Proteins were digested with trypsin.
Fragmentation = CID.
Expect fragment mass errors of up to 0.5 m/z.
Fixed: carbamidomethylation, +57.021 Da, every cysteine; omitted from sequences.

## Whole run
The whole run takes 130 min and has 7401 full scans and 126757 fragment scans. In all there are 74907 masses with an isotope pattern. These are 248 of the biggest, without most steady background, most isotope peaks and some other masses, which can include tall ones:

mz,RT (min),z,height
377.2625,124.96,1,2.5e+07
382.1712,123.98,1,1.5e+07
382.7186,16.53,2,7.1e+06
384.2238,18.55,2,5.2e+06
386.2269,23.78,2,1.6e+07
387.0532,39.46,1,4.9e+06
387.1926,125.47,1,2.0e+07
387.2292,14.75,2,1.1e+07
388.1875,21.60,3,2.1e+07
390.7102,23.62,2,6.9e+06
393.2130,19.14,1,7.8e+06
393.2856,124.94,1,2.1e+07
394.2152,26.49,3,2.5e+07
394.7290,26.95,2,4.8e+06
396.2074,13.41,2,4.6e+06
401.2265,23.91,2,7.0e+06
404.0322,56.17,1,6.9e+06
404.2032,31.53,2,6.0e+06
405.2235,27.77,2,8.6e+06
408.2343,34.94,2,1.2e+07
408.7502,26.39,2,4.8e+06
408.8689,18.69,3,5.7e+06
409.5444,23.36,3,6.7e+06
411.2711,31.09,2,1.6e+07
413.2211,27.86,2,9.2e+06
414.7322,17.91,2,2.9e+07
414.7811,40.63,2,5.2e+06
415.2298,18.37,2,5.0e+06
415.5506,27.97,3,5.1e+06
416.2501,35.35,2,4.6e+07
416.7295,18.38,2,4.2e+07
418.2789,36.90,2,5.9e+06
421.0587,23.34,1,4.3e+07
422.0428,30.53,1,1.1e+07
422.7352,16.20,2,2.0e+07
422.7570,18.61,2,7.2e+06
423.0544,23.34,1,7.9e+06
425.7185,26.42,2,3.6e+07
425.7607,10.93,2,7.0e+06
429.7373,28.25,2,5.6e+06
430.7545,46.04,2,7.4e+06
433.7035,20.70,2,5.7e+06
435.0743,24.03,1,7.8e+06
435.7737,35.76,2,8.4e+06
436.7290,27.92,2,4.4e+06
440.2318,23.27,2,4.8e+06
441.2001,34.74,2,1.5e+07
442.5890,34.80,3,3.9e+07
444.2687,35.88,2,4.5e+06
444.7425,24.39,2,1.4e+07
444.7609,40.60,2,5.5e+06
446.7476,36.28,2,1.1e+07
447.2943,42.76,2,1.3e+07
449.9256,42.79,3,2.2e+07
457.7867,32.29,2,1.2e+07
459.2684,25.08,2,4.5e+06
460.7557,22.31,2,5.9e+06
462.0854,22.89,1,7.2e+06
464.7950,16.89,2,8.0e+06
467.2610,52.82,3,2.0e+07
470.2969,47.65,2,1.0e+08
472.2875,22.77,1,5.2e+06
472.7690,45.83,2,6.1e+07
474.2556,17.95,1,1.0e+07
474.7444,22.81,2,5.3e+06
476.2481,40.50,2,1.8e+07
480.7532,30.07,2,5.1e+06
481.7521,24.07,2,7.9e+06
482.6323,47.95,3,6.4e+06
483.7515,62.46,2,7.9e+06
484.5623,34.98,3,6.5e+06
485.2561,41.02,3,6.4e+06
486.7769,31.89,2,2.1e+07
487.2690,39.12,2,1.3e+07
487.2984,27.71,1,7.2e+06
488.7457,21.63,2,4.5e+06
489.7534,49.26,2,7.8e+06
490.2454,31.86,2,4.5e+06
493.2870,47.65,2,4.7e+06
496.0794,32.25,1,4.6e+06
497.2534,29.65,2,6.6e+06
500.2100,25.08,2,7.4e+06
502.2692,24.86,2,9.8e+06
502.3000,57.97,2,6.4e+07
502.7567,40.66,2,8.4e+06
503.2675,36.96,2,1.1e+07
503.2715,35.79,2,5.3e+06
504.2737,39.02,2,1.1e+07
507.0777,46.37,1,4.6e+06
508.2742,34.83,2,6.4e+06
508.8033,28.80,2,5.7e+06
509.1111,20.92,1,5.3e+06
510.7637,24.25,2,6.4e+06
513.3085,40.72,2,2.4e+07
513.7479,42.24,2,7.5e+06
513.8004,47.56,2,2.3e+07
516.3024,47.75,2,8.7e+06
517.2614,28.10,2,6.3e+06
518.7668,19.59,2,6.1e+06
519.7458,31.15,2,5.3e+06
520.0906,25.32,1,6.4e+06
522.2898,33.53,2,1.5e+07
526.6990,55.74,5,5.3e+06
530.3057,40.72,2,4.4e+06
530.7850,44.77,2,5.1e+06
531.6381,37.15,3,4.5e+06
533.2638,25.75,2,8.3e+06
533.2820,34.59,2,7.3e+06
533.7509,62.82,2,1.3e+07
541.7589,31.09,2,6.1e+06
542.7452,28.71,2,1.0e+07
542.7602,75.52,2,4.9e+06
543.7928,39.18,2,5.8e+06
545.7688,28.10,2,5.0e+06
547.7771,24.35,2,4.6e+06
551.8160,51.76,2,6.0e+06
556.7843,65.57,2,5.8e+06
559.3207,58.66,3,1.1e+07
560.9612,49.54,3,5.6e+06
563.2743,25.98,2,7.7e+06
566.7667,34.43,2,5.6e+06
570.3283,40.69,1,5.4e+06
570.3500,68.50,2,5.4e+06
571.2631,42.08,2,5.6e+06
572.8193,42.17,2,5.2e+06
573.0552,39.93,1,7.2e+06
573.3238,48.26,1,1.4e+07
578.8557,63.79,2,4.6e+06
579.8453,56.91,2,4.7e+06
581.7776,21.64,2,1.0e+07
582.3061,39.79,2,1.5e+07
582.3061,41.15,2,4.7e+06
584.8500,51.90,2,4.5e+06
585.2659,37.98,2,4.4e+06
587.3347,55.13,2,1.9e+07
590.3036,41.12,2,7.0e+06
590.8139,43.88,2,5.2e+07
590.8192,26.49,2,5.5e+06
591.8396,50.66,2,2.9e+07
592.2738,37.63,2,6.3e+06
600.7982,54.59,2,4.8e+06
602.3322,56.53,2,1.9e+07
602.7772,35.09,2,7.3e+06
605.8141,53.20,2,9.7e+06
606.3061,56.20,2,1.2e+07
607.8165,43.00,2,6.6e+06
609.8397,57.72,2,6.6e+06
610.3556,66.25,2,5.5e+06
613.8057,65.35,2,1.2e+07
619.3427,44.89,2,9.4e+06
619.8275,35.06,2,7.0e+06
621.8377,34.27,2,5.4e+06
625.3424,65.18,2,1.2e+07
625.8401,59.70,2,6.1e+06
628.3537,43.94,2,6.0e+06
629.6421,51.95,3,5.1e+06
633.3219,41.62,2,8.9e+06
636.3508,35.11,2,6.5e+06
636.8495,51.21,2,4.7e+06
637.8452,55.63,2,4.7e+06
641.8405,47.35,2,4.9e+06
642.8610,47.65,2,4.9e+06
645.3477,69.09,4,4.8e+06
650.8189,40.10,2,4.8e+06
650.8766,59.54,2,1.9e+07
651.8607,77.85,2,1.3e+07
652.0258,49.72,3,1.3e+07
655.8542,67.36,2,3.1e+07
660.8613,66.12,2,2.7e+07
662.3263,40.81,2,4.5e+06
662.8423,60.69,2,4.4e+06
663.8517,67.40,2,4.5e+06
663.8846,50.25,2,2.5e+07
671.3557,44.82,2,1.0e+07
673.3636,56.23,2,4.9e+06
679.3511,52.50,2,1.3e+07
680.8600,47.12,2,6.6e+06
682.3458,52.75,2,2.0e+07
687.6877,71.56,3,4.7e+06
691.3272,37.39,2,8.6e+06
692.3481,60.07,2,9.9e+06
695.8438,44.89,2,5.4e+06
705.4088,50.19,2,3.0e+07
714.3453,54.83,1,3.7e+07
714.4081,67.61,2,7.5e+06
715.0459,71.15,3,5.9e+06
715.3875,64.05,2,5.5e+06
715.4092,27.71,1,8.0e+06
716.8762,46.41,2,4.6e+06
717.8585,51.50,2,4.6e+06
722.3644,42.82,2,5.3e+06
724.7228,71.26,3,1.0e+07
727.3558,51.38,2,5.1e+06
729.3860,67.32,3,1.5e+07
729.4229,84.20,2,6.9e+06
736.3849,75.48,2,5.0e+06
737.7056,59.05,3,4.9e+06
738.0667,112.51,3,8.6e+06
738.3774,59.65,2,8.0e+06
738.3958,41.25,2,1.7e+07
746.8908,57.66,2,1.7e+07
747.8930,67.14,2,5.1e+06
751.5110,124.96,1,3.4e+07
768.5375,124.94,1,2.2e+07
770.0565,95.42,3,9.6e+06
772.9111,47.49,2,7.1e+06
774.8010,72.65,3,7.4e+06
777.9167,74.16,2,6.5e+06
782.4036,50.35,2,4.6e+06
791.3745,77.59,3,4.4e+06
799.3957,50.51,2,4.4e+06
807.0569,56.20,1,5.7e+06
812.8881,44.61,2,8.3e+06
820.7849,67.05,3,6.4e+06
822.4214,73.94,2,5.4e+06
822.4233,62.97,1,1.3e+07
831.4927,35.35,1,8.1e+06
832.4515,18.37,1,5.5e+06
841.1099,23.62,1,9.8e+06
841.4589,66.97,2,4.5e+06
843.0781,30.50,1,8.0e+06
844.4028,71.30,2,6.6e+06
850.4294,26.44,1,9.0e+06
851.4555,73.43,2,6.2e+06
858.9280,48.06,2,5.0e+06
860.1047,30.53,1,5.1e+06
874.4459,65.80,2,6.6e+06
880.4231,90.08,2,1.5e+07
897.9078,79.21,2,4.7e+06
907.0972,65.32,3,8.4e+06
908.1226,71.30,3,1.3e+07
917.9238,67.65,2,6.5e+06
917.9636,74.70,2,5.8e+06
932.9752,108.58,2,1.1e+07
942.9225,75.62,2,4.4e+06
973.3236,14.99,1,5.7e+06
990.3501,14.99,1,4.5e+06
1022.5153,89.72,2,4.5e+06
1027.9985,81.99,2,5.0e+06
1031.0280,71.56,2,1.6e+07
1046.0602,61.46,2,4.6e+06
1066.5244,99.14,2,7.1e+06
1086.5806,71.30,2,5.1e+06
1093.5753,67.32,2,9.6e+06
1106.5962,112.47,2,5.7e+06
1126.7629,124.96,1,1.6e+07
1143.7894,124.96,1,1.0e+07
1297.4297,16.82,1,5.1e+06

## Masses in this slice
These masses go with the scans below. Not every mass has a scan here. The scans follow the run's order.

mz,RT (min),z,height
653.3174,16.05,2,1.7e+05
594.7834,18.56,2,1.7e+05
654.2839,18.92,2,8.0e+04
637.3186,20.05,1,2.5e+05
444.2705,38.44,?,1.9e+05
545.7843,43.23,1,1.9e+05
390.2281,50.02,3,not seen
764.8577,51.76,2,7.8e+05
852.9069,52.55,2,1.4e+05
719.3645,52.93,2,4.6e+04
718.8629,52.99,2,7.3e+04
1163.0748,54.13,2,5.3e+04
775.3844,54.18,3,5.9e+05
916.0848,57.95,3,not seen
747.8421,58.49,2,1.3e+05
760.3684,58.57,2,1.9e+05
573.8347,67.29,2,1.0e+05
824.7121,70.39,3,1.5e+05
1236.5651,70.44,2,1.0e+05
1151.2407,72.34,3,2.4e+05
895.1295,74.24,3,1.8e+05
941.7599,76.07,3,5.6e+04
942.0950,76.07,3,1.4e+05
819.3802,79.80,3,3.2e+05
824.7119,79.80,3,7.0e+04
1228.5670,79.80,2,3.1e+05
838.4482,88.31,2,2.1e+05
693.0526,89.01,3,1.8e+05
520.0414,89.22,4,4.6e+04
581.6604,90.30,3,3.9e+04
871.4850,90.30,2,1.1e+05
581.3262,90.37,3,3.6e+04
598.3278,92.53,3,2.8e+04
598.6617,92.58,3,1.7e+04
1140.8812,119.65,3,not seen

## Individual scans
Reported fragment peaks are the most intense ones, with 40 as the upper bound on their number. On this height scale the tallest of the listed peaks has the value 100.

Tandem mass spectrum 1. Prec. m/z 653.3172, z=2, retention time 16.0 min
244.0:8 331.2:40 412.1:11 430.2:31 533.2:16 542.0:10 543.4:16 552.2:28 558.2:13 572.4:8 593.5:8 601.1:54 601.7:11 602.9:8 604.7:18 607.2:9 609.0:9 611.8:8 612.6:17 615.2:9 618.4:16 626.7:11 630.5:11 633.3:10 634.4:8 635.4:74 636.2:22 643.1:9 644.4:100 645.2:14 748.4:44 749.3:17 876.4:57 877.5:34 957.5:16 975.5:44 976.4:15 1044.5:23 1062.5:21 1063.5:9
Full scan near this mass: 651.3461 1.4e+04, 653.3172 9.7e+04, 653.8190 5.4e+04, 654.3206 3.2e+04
Candidate: DSQVQSQTTSPK [0.99]
Marked peaks:
- y(2), 244.0
- y(3), 331.2
- b(4)-H2O, 412.1
- b(4), 430.2
- y(5), 533.2
- y(10)-H2O++, 543.4
- b(5), 558.2
- parent-H2O++, 644.4
- y(7), 748.4
- y(7) 13C, 749.3
- y(8), 876.4
- y(8) 13C, 877.5
- y(9)-H2O or b(9)-H2O, 957.5
- y(9), 975.5
- y(9) 13C, 976.4
- b(10)-H2O, 1044.5
- b(10), 1062.5
- b(10) 13C, 1063.5

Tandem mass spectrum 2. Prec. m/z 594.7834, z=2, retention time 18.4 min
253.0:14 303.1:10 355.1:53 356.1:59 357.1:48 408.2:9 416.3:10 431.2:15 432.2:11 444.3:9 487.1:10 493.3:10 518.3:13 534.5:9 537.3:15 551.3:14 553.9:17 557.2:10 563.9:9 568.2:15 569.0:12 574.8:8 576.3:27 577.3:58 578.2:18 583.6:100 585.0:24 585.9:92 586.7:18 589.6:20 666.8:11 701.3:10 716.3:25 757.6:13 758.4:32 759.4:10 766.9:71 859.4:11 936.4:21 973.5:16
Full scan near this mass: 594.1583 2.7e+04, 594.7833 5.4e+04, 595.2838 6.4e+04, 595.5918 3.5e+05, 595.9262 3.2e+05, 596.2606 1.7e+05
Candidate: NTNTGGPDGSIR [0.99]
Marked peaks:
- b(4), 431.2
- parent-H2O++, 585.9
- y(7), 701.3
- y(8), 758.4
- y(8) 13C, 759.4
- y(9), 859.4
- y(10), 973.5

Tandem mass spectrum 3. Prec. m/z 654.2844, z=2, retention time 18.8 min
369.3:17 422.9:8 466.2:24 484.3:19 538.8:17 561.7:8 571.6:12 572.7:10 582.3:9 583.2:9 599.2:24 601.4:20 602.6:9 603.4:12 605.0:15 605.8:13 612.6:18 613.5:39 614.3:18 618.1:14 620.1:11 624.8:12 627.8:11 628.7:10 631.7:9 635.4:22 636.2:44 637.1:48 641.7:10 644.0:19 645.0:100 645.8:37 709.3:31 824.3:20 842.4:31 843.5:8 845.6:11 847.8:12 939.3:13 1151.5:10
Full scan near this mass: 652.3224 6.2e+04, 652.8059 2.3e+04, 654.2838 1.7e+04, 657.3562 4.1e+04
Candidate: RPDDDAGDAYGR [0.99]
Marked peaks:
- b(3), 369.3
- y(4) or b(4)-H2O, 466.2
- b(4), 484.3
- b(10)++, 538.8
- b(5), 599.2
- parent-H2O++, 645.0
- y(7), 709.3
- y(8) or b(8)-H2O, 824.3
- b(8), 842.4
- b(8) 13C, 843.5
- y(9), 939.3
- y(11), 1151.5

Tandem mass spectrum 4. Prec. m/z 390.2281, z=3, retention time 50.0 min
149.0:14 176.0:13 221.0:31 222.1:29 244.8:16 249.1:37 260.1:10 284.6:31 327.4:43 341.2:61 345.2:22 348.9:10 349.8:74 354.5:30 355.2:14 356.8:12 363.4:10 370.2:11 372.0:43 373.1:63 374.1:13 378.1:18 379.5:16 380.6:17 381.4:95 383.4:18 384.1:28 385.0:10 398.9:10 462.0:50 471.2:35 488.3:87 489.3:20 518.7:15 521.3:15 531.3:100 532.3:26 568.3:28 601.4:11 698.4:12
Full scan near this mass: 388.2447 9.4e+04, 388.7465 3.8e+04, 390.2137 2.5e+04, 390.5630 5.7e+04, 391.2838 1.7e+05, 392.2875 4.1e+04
Candidate: YHAVPLDLLK [0.99]
Marked peaks:
- y(4)++, 244.8
- y(2), 260.1
- b(5)++, 284.6
- b(6)++, 341.2
- y(6)++, 349.8
- y(3)-H2O, 355.2
- b(3), 372.0
- b(7)++, 398.9
- b(4), 471.2
- y(4), 488.3
- y(4) 13C, 489.3
- b(5), 568.3
- y(5), 601.4
- y(6), 698.4

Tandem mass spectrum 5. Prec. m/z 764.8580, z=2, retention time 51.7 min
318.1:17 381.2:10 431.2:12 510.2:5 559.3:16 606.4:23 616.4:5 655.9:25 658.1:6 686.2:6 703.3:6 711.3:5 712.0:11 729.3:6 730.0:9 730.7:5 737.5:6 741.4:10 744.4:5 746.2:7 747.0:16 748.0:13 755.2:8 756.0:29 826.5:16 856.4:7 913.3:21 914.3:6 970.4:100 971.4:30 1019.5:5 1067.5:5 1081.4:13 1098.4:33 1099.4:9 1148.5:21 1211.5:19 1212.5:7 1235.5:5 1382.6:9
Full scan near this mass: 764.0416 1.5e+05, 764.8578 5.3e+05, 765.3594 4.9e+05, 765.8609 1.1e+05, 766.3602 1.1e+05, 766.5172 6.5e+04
Candidate: AFVLQGGDCAESFK [0.99]
Marked peaks:
- b(3), 318.1
- y(3), 381.2
- b(4), 431.2
- y(4), 510.2
- b(5), 559.3
- y(11)++, 606.4
- b(6), 616.4
- y(12)++, 655.9
- y(13)++, 729.3
- y(6), 741.4
- parent-H2O++, 756.0
- y(7), 856.4
- y(8), 913.3
- y(8) 13C, 914.3
- y(9), 970.4
- y(9) 13C, 971.4
- b(10), 1019.5
- y(10)-NH3, 1081.4
- y(10), 1098.4
- y(10) 13C, 1099.4
- b(11), 1148.5
- y(11), 1211.5
- y(11) 13C, 1212.5
- b(12), 1235.5
- b(13), 1382.6

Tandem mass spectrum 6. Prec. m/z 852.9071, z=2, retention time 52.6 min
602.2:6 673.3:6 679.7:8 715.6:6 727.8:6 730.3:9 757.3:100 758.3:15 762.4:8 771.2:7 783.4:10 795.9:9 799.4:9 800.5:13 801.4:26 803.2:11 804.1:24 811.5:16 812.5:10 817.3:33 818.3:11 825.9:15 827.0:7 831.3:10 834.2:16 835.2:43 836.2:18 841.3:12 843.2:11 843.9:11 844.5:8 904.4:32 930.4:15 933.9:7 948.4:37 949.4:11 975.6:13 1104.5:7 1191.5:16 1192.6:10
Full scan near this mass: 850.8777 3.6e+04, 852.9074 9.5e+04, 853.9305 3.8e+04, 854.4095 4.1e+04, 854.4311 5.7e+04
Candidate: IADDVSEAFPGNDNLK [0.90]
Marked peaks:
- b(7), 730.3
- y(7), 757.3
- y(7) 13C, 758.3
- b(8)-H2O, 783.4
- b(8), 801.4
- parent-H2O++, 843.9
- y(8), 904.4
- b(9)-H2O, 930.4
- b(9), 948.4
- b(9) 13C, 949.4
- y(9), 975.6
- y(10), 1104.5
- y(11), 1191.5
- y(11) 13C, 1192.6

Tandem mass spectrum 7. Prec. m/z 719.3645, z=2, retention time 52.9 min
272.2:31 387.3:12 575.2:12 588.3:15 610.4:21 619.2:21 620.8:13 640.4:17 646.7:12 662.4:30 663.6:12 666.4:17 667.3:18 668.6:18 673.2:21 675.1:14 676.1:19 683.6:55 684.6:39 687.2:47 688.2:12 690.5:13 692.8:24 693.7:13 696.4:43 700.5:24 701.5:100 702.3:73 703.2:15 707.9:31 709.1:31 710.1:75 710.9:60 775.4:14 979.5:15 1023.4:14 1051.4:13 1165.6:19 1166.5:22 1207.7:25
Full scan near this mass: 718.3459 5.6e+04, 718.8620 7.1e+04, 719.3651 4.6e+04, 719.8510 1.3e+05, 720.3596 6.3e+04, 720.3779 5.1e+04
Candidate: TVQYLIGSGMDPR isolated at M+1 [0.99]
Marked peaks:
- y(2), 272.2
- y(3), 387.3
- y(5), 575.2
- b(5)-NH3, 588.3
- y(11)++, 619.2
- y(6), 662.4
- y(12)++, 668.6
- a(6), 690.5
- b(6)-H2O, 700.5
- parent-H2O++, 710.1
- b(7), 775.4
- b(11), 1165.6

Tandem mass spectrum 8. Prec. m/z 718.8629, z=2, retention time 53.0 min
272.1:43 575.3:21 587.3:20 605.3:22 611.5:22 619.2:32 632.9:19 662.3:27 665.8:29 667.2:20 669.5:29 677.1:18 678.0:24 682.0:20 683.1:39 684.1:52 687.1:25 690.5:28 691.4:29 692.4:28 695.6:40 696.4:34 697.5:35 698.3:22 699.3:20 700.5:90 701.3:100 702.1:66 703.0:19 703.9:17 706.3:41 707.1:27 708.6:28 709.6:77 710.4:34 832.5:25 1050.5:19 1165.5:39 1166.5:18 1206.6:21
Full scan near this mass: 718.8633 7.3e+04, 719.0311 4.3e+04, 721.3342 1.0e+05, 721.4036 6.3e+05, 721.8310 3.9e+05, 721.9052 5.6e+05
Candidate: TVQYLIGSGMDPR [0.99]
Marked peaks:
- y(2), 272.1
- y(5), 575.3
- b(5)-H2O, 587.3
- b(5), 605.3
- y(11)++, 619.2
- y(6), 662.3
- b(6)-H2O, 700.5
- parent-H2O++, 709.6
- y(8), 832.5
- b(10), 1050.5
- b(11), 1165.5
- b(11) 13C, 1166.5

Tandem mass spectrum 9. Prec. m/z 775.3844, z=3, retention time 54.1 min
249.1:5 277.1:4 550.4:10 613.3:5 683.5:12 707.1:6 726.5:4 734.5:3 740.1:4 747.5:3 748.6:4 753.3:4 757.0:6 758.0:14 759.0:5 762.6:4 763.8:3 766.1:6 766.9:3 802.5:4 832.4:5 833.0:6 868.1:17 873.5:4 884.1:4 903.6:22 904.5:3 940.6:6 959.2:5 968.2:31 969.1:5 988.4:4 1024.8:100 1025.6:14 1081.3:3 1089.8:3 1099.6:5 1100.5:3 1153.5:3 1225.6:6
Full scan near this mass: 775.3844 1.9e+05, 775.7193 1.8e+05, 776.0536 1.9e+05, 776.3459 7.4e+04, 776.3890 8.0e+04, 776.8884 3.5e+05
Candidate: YIIEAANHPTDPEADEILANK [0.99]
Marked peaks:
- a(2), 249.1
- b(2), 277.1
- y(10)++, 550.4
- b(11)++, 613.3
- y(19)+++, 683.5
- y(13)++, 707.1
- b(13)++, 726.5
- y(7), 802.5
- y(15)++, 832.4
- y(16)++, 868.1
- y(8), 873.5
- b(16)++, 884.1
- y(17)++, 903.6
- b(17)++, 940.6
- y(18)++, 968.2
- y(19)++, 1024.8
- b(20)++, 1089.8
- y(10), 1099.6
- y(10) 13C, 1100.5
- b(11), 1225.6

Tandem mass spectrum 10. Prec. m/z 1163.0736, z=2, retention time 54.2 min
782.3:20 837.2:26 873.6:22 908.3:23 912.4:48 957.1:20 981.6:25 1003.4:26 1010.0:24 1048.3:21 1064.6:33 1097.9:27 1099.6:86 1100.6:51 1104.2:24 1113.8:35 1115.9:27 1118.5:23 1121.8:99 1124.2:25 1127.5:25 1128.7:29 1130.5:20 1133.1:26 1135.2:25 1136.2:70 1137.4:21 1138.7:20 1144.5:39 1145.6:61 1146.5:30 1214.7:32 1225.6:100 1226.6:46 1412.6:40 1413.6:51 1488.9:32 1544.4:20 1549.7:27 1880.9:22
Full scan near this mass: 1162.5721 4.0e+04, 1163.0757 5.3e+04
Candidate: YIIEAANHPTDPEADEILANK isolated at M+1 [0.90]
Marked peaks:
- y(8), 873.6
- b(8), 912.4
- a(9), 981.6
- y(10), 1099.6
- y(10) 13C, 1100.6
- y(11), 1214.7
- b(11), 1225.6
- b(11) 13C, 1226.6
- y(13), 1412.6
- y(14), 1549.7

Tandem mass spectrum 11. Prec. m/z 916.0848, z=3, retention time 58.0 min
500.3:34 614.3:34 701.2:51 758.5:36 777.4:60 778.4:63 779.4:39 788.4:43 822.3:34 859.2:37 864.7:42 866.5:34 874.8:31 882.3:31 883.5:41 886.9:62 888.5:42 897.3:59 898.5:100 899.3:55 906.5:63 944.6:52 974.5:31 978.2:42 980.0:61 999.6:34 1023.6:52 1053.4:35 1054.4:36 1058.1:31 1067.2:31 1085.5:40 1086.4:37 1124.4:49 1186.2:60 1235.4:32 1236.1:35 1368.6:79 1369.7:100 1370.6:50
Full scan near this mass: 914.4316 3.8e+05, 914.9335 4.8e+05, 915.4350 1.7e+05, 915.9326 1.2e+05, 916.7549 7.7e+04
Candidate: LYVTEADPEHEPYVEDASSNPLDR [0.90]
Marked peaks:
- y(4), 500.3
- y(5), 614.3
- y(6), 701.2
- y(7), 788.4
- b(14)++, 822.3
- y(8), 859.2
- y(15)++, 864.7
- b(15)++, 886.9
- b(16)++, 944.6
- y(9), 974.5
- y(17)++, 978.2
- b(17)++, 980.0
- b(18)++, 1023.6
- b(19)++, 1067.2
- b(20)++, 1124.4
- y(21)++, 1186.2
- y(22)++, 1235.4

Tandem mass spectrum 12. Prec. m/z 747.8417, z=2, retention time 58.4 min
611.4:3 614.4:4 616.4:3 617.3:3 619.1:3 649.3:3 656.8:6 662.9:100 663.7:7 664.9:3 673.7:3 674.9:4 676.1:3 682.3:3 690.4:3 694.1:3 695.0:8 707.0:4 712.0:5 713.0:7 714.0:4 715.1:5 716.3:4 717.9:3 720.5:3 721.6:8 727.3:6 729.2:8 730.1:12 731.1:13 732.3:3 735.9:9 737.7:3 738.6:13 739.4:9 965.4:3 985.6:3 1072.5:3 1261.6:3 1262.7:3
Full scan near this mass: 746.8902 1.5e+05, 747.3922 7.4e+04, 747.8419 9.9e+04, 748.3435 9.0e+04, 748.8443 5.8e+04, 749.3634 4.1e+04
Candidate: GLPFDCEDVDISK [0.95]
Marked peaks:
- y(11)++, 662.9
- b(6), 690.4
- parent-H2O++, 738.6
- y(8), 965.4
- b(11), 1261.6
- b(11) 13C, 1262.7

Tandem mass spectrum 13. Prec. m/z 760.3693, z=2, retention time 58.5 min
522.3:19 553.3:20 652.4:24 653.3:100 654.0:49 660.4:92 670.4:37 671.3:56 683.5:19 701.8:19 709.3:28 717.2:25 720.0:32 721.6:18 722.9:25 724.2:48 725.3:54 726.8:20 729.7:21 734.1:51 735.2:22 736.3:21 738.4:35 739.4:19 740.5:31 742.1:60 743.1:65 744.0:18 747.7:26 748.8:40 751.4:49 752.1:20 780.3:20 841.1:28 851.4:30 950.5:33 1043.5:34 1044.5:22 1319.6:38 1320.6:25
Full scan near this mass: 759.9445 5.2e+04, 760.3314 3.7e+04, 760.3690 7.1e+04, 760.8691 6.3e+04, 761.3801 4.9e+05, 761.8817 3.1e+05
Candidate: unknown

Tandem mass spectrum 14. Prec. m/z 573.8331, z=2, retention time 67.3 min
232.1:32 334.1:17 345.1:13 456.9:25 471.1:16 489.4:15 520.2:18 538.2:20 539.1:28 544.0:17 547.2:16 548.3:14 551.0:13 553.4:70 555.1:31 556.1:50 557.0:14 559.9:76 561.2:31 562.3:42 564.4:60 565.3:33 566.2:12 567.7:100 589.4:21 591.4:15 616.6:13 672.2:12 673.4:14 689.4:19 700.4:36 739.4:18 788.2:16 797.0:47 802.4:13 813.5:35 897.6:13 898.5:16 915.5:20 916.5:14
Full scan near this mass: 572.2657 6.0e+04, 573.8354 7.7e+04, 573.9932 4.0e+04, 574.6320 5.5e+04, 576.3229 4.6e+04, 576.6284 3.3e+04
Candidate: SFVLNQLLGR [0.99]
Marked peaks:
- y(2), 232.1
- b(3), 334.1
- y(3), 345.1
- y(8)++, 456.9
- b(6), 689.4
- y(6), 700.4
- b(7), 802.4
- y(7), 813.5
- b(8)-NH3, 898.5
- b(8), 915.5
- b(8) 13C, 916.5

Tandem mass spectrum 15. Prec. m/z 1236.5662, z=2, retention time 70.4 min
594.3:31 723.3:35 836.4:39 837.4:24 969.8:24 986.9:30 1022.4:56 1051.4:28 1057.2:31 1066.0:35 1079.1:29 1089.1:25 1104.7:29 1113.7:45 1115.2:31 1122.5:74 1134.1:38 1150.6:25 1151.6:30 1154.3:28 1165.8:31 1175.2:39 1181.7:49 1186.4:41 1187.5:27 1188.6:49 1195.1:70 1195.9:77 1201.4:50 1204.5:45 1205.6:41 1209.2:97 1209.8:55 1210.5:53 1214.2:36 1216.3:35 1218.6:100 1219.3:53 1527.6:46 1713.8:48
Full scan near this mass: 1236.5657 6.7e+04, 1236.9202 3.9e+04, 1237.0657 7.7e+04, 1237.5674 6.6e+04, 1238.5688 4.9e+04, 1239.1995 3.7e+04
Candidate: VELGTGTTDANM[+15.9949]DEWLEGTAFAK [0.90]
Marked peaks:
- y(6), 594.3
- y(7), 723.3
- y(8), 836.4
- y(8) 13C, 837.4
- y(18)++, 986.9
- y(9), 1022.4
- y(20)++, 1066.0
- y(21)++, 1122.5
- y(10), 1151.6
- y(13), 1527.6
- y(15), 1713.8

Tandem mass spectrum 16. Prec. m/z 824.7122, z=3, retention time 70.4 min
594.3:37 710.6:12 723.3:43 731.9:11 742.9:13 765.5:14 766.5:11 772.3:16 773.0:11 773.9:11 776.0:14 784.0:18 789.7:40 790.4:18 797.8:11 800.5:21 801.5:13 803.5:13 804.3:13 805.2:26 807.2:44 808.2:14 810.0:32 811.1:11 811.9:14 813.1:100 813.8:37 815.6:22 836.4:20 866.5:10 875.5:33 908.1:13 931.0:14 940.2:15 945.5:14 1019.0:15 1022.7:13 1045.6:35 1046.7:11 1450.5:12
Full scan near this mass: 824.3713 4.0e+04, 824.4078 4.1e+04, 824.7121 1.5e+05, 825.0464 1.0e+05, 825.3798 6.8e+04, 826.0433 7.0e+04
Same neutral mass as scan 15, in a different charge state and at about the same time. Shared peaks include scan 15's y(6), y(7), y(8) and y(9).
Candidate: VELGTGTTDANM[+15.9949]DEWLEGTAFAK [0.90]
Marked peaks:
- y(6), 594.3
- y(7), 723.3
- b(15)-H2O++, 810.0
- y(8), 836.4
- b(16)-H2O++, 866.5
- b(16)++, 875.5
- y(16)++, 908.1
- b(17)-H2O++, 931.0
- b(17)++, 940.2
- b(10), 945.5
- b(19)++, 1019.0
- y(9), 1022.7
- b(20)-H2O++, 1045.6
- b(14), 1450.5

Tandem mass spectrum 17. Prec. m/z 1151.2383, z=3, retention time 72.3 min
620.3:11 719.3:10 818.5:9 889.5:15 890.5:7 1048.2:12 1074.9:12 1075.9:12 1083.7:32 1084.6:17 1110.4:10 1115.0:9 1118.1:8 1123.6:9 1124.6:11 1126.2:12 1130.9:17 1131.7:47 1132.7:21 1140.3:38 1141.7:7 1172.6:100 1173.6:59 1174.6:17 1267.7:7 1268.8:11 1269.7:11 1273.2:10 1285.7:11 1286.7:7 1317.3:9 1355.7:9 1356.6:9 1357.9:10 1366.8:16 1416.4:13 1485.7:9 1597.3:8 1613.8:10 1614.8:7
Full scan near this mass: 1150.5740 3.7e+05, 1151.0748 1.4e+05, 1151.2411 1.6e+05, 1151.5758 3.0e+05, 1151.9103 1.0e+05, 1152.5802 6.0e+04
Candidate: IQQACTVLGDHGGGAGGSLWEALPSVAVVGGQSSGK isolated at M+1 [0.90]
Marked peaks:
- y(7), 620.3
- y(8), 719.3
- y(9), 818.5
- y(10), 889.5
- b(21)++, 1048.2
- b(22)++, 1083.7
- y(25)++, 1115.0
- b(23)++, 1140.3
- y(13), 1172.6
- y(13) 13C, 1173.6
- y(14)-H2O, 1267.7
- y(14), 1285.7
- y(14) 13C, 1286.7
- b(27)++, 1317.3
- y(15), 1356.6
- b(28)-H2O++, 1357.9
- b(28)++, 1366.8
- b(29)++, 1416.4
- y(16), 1485.7

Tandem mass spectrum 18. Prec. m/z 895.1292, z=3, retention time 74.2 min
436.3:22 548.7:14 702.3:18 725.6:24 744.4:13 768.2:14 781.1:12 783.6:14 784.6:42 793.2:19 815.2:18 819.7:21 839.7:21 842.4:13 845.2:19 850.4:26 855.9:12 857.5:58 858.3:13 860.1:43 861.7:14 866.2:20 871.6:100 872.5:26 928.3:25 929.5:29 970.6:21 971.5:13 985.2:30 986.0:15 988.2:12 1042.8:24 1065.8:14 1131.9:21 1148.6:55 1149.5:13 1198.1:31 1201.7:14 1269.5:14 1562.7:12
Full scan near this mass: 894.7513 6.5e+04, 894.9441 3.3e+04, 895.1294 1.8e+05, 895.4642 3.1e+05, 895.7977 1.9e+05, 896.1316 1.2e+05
Candidate: DLLVQVASHGENTGYEVPCLIVAAK [0.90]
Marked peaks:
- y(8)++, 436.3
- y(14)++, 768.2
- b(15)++, 793.2
- b(16)++, 857.5
- y(8), 871.6
- y(8) 13C, 872.5
- y(17)++, 929.5
- y(9), 970.6
- y(9) 13C, 971.5
- b(21)++, 1148.6
- b(22)++, 1198.1
- b(24)++, 1269.5

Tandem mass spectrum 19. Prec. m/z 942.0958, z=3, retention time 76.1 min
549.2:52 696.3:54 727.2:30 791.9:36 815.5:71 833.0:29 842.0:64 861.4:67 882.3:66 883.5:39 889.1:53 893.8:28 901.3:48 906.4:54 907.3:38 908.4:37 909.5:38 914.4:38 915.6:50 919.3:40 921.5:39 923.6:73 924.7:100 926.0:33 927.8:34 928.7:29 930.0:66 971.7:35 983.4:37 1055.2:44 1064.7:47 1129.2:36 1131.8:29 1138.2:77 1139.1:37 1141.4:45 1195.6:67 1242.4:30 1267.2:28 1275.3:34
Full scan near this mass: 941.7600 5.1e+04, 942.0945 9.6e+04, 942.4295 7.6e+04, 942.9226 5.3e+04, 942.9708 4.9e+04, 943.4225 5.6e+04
Candidate: HIQDMLTGDSAVLAETGDSWFNCQK isolated at M+1 [0.90]
Marked peaks:
- y(4), 549.2
- y(5), 696.3
- b(14)++, 727.2
- b(15)++, 791.9
- b(16)-H2O++, 833.0
- b(16)++, 842.0
- y(6), 882.3
- b(18)++, 927.8
- b(19)++, 971.7
- b(20)++, 1064.7
- b(21)++, 1138.2
- y(9), 1141.4
- y(10), 1242.4
- b(23)++, 1275.3

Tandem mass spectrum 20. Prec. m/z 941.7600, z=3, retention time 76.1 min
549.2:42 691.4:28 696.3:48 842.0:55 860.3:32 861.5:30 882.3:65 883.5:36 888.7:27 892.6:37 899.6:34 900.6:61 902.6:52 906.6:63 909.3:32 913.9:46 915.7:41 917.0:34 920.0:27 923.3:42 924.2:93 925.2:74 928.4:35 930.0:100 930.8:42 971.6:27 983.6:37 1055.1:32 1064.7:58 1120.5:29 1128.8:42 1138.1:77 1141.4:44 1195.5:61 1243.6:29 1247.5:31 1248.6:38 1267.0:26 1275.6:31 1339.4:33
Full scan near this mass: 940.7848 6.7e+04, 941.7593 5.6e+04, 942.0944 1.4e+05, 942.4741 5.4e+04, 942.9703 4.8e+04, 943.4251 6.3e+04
Candidate: HIQDMLTGDSAVLAETGDSWFNCQK [0.90]
Marked peaks:
- y(4), 549.2
- b(13)++, 691.4
- y(5), 696.3
- b(16)++, 842.0
- y(6), 882.3
- y(6) 13C, 883.5
- b(18)++, 928.4
- b(19)++, 971.6
- b(20)++, 1064.7
- b(21)++, 1138.1
- y(9), 1141.4
- b(22)++, 1195.5
- b(24)++, 1339.4

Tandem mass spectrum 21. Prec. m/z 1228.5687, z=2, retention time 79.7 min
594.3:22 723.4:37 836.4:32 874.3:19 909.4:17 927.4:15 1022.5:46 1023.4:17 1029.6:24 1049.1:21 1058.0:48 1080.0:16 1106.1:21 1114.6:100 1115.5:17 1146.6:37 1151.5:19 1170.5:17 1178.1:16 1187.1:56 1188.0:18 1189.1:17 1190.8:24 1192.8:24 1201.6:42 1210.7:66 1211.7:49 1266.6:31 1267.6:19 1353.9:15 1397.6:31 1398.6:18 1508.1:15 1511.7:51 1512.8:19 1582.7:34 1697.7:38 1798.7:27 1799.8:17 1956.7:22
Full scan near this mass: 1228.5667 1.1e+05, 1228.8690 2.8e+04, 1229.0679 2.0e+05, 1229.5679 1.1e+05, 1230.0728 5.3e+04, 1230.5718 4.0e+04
Compared with scan 16, the neutral mass is about 15.99 Da lighter. The peaks in common include scan 16's y(6), y(7), y(8) and y(9).
Candidate: VELGTGTTDANMDEWLEGTAFAK [0.99]
Marked peaks:
- y(6), 594.3
- y(7), 723.4
- y(8), 836.4
- b(9), 874.3
- b(10)-H2O, 927.4
- y(9), 1022.5
- y(9) 13C, 1023.4
- y(19)++, 1029.6
- y(20)-H2O++, 1049.1
- y(20)++, 1058.0
- y(21)++, 1114.6
- y(10), 1151.5
- y(11), 1266.6
- y(11) 13C, 1267.6
- y(12), 1397.6
- y(12) 13C, 1398.6
- y(13), 1511.7
- y(13) 13C, 1512.8
- y(14), 1582.7
- y(15), 1697.7
- y(16), 1798.7
- y(16) 13C, 1799.8
- y(18), 1956.7

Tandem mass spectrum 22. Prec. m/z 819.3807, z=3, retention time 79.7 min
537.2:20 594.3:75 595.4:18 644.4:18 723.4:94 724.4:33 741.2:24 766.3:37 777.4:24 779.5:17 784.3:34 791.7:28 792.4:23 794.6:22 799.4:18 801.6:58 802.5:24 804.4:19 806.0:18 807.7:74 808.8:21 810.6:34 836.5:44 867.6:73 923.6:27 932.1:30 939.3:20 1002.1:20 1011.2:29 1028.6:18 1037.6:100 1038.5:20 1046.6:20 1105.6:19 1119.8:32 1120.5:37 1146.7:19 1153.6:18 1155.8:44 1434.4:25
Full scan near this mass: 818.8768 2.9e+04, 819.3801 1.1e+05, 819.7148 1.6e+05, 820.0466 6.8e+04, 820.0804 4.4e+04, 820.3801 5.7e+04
The same neutral mass as scan 21, at another charge and at about the same time. Recurring here: scan 21's y(6), y(7) and y(8).
Candidate: VELGTGTTDANMDEWLEGTAFAK [0.90]
Marked peaks:
- y(5), 537.2
- y(6), 594.3
- y(6) 13C, 595.4
- b(13)-H2O++, 644.4
- y(7), 723.4
- y(7) 13C, 724.4
- y(14)++, 791.7
- b(15)++, 810.6
- y(8), 836.5
- b(16)++, 867.6
- b(17)++, 932.1
- b(19)-H2O++, 1002.1
- b(19)++, 1011.2
- b(20)-H2O++, 1037.6
- b(20)++, 1046.6
- y(21)-H2O++, 1105.6
- b(21)++, 1119.8
- b(22)-H2O++, 1146.7
- b(22)++, 1155.8
- b(14), 1434.4

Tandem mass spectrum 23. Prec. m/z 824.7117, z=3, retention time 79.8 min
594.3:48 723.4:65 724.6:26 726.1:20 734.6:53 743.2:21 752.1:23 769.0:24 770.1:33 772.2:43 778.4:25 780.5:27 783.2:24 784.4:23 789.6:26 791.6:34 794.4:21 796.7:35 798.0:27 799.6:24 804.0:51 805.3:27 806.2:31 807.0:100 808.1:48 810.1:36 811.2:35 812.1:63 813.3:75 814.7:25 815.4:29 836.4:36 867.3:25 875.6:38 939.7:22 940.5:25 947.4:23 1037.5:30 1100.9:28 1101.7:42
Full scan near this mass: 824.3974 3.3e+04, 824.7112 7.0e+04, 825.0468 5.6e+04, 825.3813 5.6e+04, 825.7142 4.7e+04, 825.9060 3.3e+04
Same precursor as scan 16, but 9 min later. Shared peaks include that scan's b(16)++, y(6), y(7) and y(8).
Candidate: VELGTGTTDANM[+15.9949]DEWLEGTAFAK [0.60]
Marked peaks:
- y(6), 594.3
- y(7), 723.4
- y(7) 13C, 724.6
- b(14)++, 726.1
- y(8), 836.4
- b(16)++, 875.6
- y(19)++, 1037.5

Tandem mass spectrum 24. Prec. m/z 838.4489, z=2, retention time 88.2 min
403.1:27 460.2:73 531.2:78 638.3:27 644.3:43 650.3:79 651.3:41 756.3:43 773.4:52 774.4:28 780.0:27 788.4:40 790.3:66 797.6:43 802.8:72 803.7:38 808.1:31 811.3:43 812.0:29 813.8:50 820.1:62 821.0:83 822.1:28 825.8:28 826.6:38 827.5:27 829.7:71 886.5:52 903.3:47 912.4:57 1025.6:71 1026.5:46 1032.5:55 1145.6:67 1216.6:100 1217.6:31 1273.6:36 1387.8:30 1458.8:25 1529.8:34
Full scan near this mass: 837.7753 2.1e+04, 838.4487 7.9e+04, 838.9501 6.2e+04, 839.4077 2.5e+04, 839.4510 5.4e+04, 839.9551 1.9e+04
Candidate: TLDEVMTIKNAEIAK [0.90]
Marked peaks:
- y(4), 460.2
- y(5), 531.2
- y(7), 773.4
- y(7) 13C, 774.4
- y(14)++, 788.4
- b(7), 790.3
- parent-H2O++, 829.7
- y(8), 886.5
- b(8), 903.3
- b(10), 1145.6
- b(11), 1216.6
- y(11), 1217.6
- b(13), 1458.8
- b(14), 1529.8

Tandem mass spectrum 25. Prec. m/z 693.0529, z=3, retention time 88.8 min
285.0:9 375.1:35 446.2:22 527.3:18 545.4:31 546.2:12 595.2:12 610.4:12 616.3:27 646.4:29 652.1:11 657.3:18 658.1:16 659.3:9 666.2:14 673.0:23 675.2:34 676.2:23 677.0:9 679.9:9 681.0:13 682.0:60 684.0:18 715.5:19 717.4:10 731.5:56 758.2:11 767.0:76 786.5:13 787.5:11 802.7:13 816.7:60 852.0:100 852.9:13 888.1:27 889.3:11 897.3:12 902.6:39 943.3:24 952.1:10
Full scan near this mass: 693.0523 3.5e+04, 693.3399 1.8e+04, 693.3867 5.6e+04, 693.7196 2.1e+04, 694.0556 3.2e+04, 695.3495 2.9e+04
Candidate: FHPLDPLSAAEIAVAVATVR [0.99]
Marked peaks:
- b(2), 285.0
- y(3), 375.1
- y(4), 446.2
- y(5)-H2O, 527.3
- y(5), 545.4
- y(5) 13C, 546.2
- b(5), 610.4
- y(6), 616.3
- b(12)++, 646.4
- b(13)-H2O++, 673.0
- b(13)++, 682.0
- y(7), 715.5
- b(14)++, 731.5
- b(15)++, 767.0
- y(8), 786.5
- b(16)++, 816.7
- b(17)++, 852.0
- y(18)-H2O++, 888.1
- y(18)++, 897.3
- b(18)++, 902.6
- b(19)++, 952.1

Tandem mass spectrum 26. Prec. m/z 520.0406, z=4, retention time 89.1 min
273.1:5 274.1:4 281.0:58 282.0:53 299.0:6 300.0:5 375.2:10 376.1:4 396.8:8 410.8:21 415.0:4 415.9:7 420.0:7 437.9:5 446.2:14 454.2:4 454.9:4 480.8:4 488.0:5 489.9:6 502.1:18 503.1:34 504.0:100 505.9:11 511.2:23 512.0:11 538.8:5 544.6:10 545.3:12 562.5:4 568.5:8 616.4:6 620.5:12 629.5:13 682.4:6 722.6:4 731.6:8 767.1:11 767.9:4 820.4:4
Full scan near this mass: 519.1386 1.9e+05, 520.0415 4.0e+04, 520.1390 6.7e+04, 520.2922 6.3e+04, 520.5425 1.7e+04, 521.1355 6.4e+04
The same neutral mass as scan 25, in a different charge state and at about the same time. Recurring here: that scan's b(14)++, b(15)++, y(3), y(4), y(5) and y(6).
Candidate: FHPLDPLSAAEIAVAVATVR [0.90]
Marked peaks:
- y(3), 375.2
- y(3) 13C, 376.1
- b(7)++, 410.8
- y(4), 446.2
- y(10)-H2O++, 505.9
- y(5), 545.3
- y(6), 616.4
- y(13)-H2O++, 620.5
- y(13)++, 629.5
- b(14)++, 731.6
- b(15)++, 767.1
- b(7), 820.4

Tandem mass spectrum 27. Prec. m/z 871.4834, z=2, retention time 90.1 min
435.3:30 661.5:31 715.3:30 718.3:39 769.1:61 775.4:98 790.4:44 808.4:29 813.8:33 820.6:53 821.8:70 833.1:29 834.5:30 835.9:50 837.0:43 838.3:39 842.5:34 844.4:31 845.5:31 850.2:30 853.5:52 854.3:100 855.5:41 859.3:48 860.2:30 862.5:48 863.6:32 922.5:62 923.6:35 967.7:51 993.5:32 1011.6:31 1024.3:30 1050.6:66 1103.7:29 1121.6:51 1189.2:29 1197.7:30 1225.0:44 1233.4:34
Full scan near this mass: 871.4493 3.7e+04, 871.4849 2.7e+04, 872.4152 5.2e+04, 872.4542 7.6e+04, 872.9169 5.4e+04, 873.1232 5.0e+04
Candidate: VAYSSLAGAFGGLILFR [0.99]
Marked peaks:
- y(3), 435.3
- y(5), 661.5
- y(6), 718.3
- y(7), 775.4
- parent-H2O++, 862.5
- y(8), 922.5
- y(8) 13C, 923.6
- y(9), 993.5
- b(11), 1024.3
- y(10), 1050.6
- y(11)-H2O, 1103.7
- y(11), 1121.6

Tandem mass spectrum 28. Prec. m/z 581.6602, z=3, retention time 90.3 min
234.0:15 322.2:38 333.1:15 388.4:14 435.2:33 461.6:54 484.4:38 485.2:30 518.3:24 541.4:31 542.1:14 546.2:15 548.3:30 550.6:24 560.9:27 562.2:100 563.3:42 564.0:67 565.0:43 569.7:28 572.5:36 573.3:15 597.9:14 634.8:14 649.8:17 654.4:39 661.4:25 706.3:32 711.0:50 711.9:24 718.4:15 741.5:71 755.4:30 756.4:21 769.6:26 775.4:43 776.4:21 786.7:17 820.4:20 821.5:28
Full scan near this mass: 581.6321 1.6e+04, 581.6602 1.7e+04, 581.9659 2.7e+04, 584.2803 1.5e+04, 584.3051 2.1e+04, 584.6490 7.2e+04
Candidate: VAYSSLAGAFGGLILFR isolated at M+1 [0.99]
Marked peaks:
- y(2), 322.2
- y(7)++, 388.4
- y(3), 435.2
- y(8)++, 461.6
- b(10)++, 484.4
- b(12)++, 541.4
- y(4), 548.3
- b(13)++, 597.9
- b(14)++, 654.4
- y(5), 661.4
- b(15)++, 711.0
- y(6), 718.4
- y(7), 775.4
- y(7) 13C, 776.4
- y(15)++, 786.7
- b(9), 820.4

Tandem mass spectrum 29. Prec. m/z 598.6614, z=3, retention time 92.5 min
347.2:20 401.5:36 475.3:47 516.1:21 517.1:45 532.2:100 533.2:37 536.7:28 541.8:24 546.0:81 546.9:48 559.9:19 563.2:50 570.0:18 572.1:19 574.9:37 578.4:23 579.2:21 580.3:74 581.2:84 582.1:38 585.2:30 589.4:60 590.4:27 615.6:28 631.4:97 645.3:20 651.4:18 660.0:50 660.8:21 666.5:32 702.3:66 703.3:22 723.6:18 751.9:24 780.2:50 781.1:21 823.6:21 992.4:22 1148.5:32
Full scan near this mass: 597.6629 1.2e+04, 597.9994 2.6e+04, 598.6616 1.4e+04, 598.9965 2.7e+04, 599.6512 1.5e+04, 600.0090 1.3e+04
Candidate: SFLSELSEVVGIGGASIK isolated at M+1 [0.99]
Marked peaks:
- y(3), 347.2
- y(9)++, 401.5
- y(5), 475.3
- y(6), 532.2
- y(6) 13C, 533.2
- b(11)++, 574.9
- y(13)++, 615.6
- b(12)++, 631.4
- y(7), 645.3
- b(13)++, 660.0
- y(8), 702.3
- y(8) 13C, 703.3
- y(15)++ or b(15)++, 723.6
- y(16)++, 780.2
- b(9), 992.4
- b(11), 1148.5

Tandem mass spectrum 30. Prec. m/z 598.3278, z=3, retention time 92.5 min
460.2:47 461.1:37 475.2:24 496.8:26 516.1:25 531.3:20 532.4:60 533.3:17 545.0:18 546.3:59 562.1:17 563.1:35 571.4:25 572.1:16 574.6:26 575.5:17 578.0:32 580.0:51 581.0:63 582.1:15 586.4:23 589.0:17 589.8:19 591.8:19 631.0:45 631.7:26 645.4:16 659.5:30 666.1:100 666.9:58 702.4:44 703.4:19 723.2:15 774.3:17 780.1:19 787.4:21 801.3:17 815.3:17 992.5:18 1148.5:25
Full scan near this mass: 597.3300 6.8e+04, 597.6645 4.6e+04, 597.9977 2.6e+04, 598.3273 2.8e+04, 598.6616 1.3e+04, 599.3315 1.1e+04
Candidate: SFLSELSEVVGIGGASIK [0.90]
Marked peaks:
- y(5), 475.2
- b(9)++, 496.8
- y(6), 532.4
- y(6) 13C, 533.3
- b(10)++, 546.3
- b(12)++, 631.0
- y(7), 645.4
- y(8), 702.4
- y(8) 13C, 703.4
- y(16)++, 780.1
- y(9), 801.3
- b(9), 992.5
- b(11), 1148.5

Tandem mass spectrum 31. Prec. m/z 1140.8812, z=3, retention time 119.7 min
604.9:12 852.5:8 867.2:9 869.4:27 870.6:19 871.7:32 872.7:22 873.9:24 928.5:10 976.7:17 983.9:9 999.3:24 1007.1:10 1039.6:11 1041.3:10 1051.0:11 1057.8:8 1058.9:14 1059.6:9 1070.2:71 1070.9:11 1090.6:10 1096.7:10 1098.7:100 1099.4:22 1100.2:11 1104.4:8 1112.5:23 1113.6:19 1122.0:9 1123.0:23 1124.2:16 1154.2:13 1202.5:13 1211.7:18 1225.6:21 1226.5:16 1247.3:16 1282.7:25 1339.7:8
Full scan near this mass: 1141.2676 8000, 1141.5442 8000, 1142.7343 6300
Candidate: [+42.0106]-ASAEDQAAAAALLGGDPAAFDALLSTLM[+15.9949]SASNADR [0.60]
Marked peaks:
- y(8), 867.2
- b(10), 928.5
- y(19)++, 983.9
- b(11), 999.3
- y(21)++, 1070.2
- b(23)++, 1070.9
- y(22)++, 1098.7
- b(12), 1112.5
- b(12) 13C, 1113.6
- y(24)++, 1211.7
- b(13), 1225.6
- b(13) 13C, 1226.5
- y(25)++, 1247.3
- y(26)++ or b(14), 1282.7
- b(15), 1339.7

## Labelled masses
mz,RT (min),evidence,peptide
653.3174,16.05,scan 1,DSQVQSQTTSPK
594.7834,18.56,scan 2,NTNTGGPDGSIR
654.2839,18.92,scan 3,RPDDDAGDAYGR
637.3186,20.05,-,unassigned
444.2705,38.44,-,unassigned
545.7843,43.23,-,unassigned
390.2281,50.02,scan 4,YHAVPLDLLK
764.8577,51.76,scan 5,AFVLQGGDCAESFK
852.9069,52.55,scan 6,IADDVSEAFPGNDNLK
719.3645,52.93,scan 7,TVQYLIGSGMDPR isolated at M+1
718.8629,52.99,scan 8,TVQYLIGSGMDPR
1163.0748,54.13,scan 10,YIIEAANHPTDPEADEILANK isolated at M+1
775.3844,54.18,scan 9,YIIEAANHPTDPEADEILANK
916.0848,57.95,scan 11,LYVTEADPEHEPYVEDASSNPLDR
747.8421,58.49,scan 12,GLPFDCEDVDISK
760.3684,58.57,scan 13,unassigned
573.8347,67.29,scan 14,SFVLNQLLGR
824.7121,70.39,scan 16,VELGTGTTDANM[+15.9949]DEWLEGTAFAK
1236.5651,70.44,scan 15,VELGTGTTDANM[+15.9949]DEWLEGTAFAK
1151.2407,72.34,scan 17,IQQACTVLGDHGGGAGGSLWEALPSVAVVGGQSSGK isolated at M+1
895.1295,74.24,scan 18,DLLVQVASHGENTGYEVPCLIVAAK
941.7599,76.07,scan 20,HIQDMLTGDSAVLAETGDSWFNCQK
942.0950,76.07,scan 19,HIQDMLTGDSAVLAETGDSWFNCQK isolated at M+1
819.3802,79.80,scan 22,VELGTGTTDANMDEWLEGTAFAK
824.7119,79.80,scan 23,VELGTGTTDANM[+15.9949]DEWLEGTAFAK (uncertain)
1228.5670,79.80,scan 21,VELGTGTTDANMDEWLEGTAFAK
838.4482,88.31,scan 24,TLDEVMTIKNAEIAK
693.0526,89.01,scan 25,FHPLDPLSAAEIAVAVATVR
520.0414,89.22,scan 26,FHPLDPLSAAEIAVAVATVR
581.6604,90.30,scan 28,VAYSSLAGAFGGLILFR isolated at M+1
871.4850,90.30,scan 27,VAYSSLAGAFGGLILFR
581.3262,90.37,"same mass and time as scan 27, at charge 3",VAYSSLAGAFGGLILFR
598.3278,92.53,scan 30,SFLSELSEVVGIGGASIK
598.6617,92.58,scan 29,SFLSELSEVVGIGGASIK isolated at M+1
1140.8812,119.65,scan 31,[+42.0106]-ASAEDQAAAAALLGGDPAAFDALLSTLM[+15.9949]SASNADR (uncertain)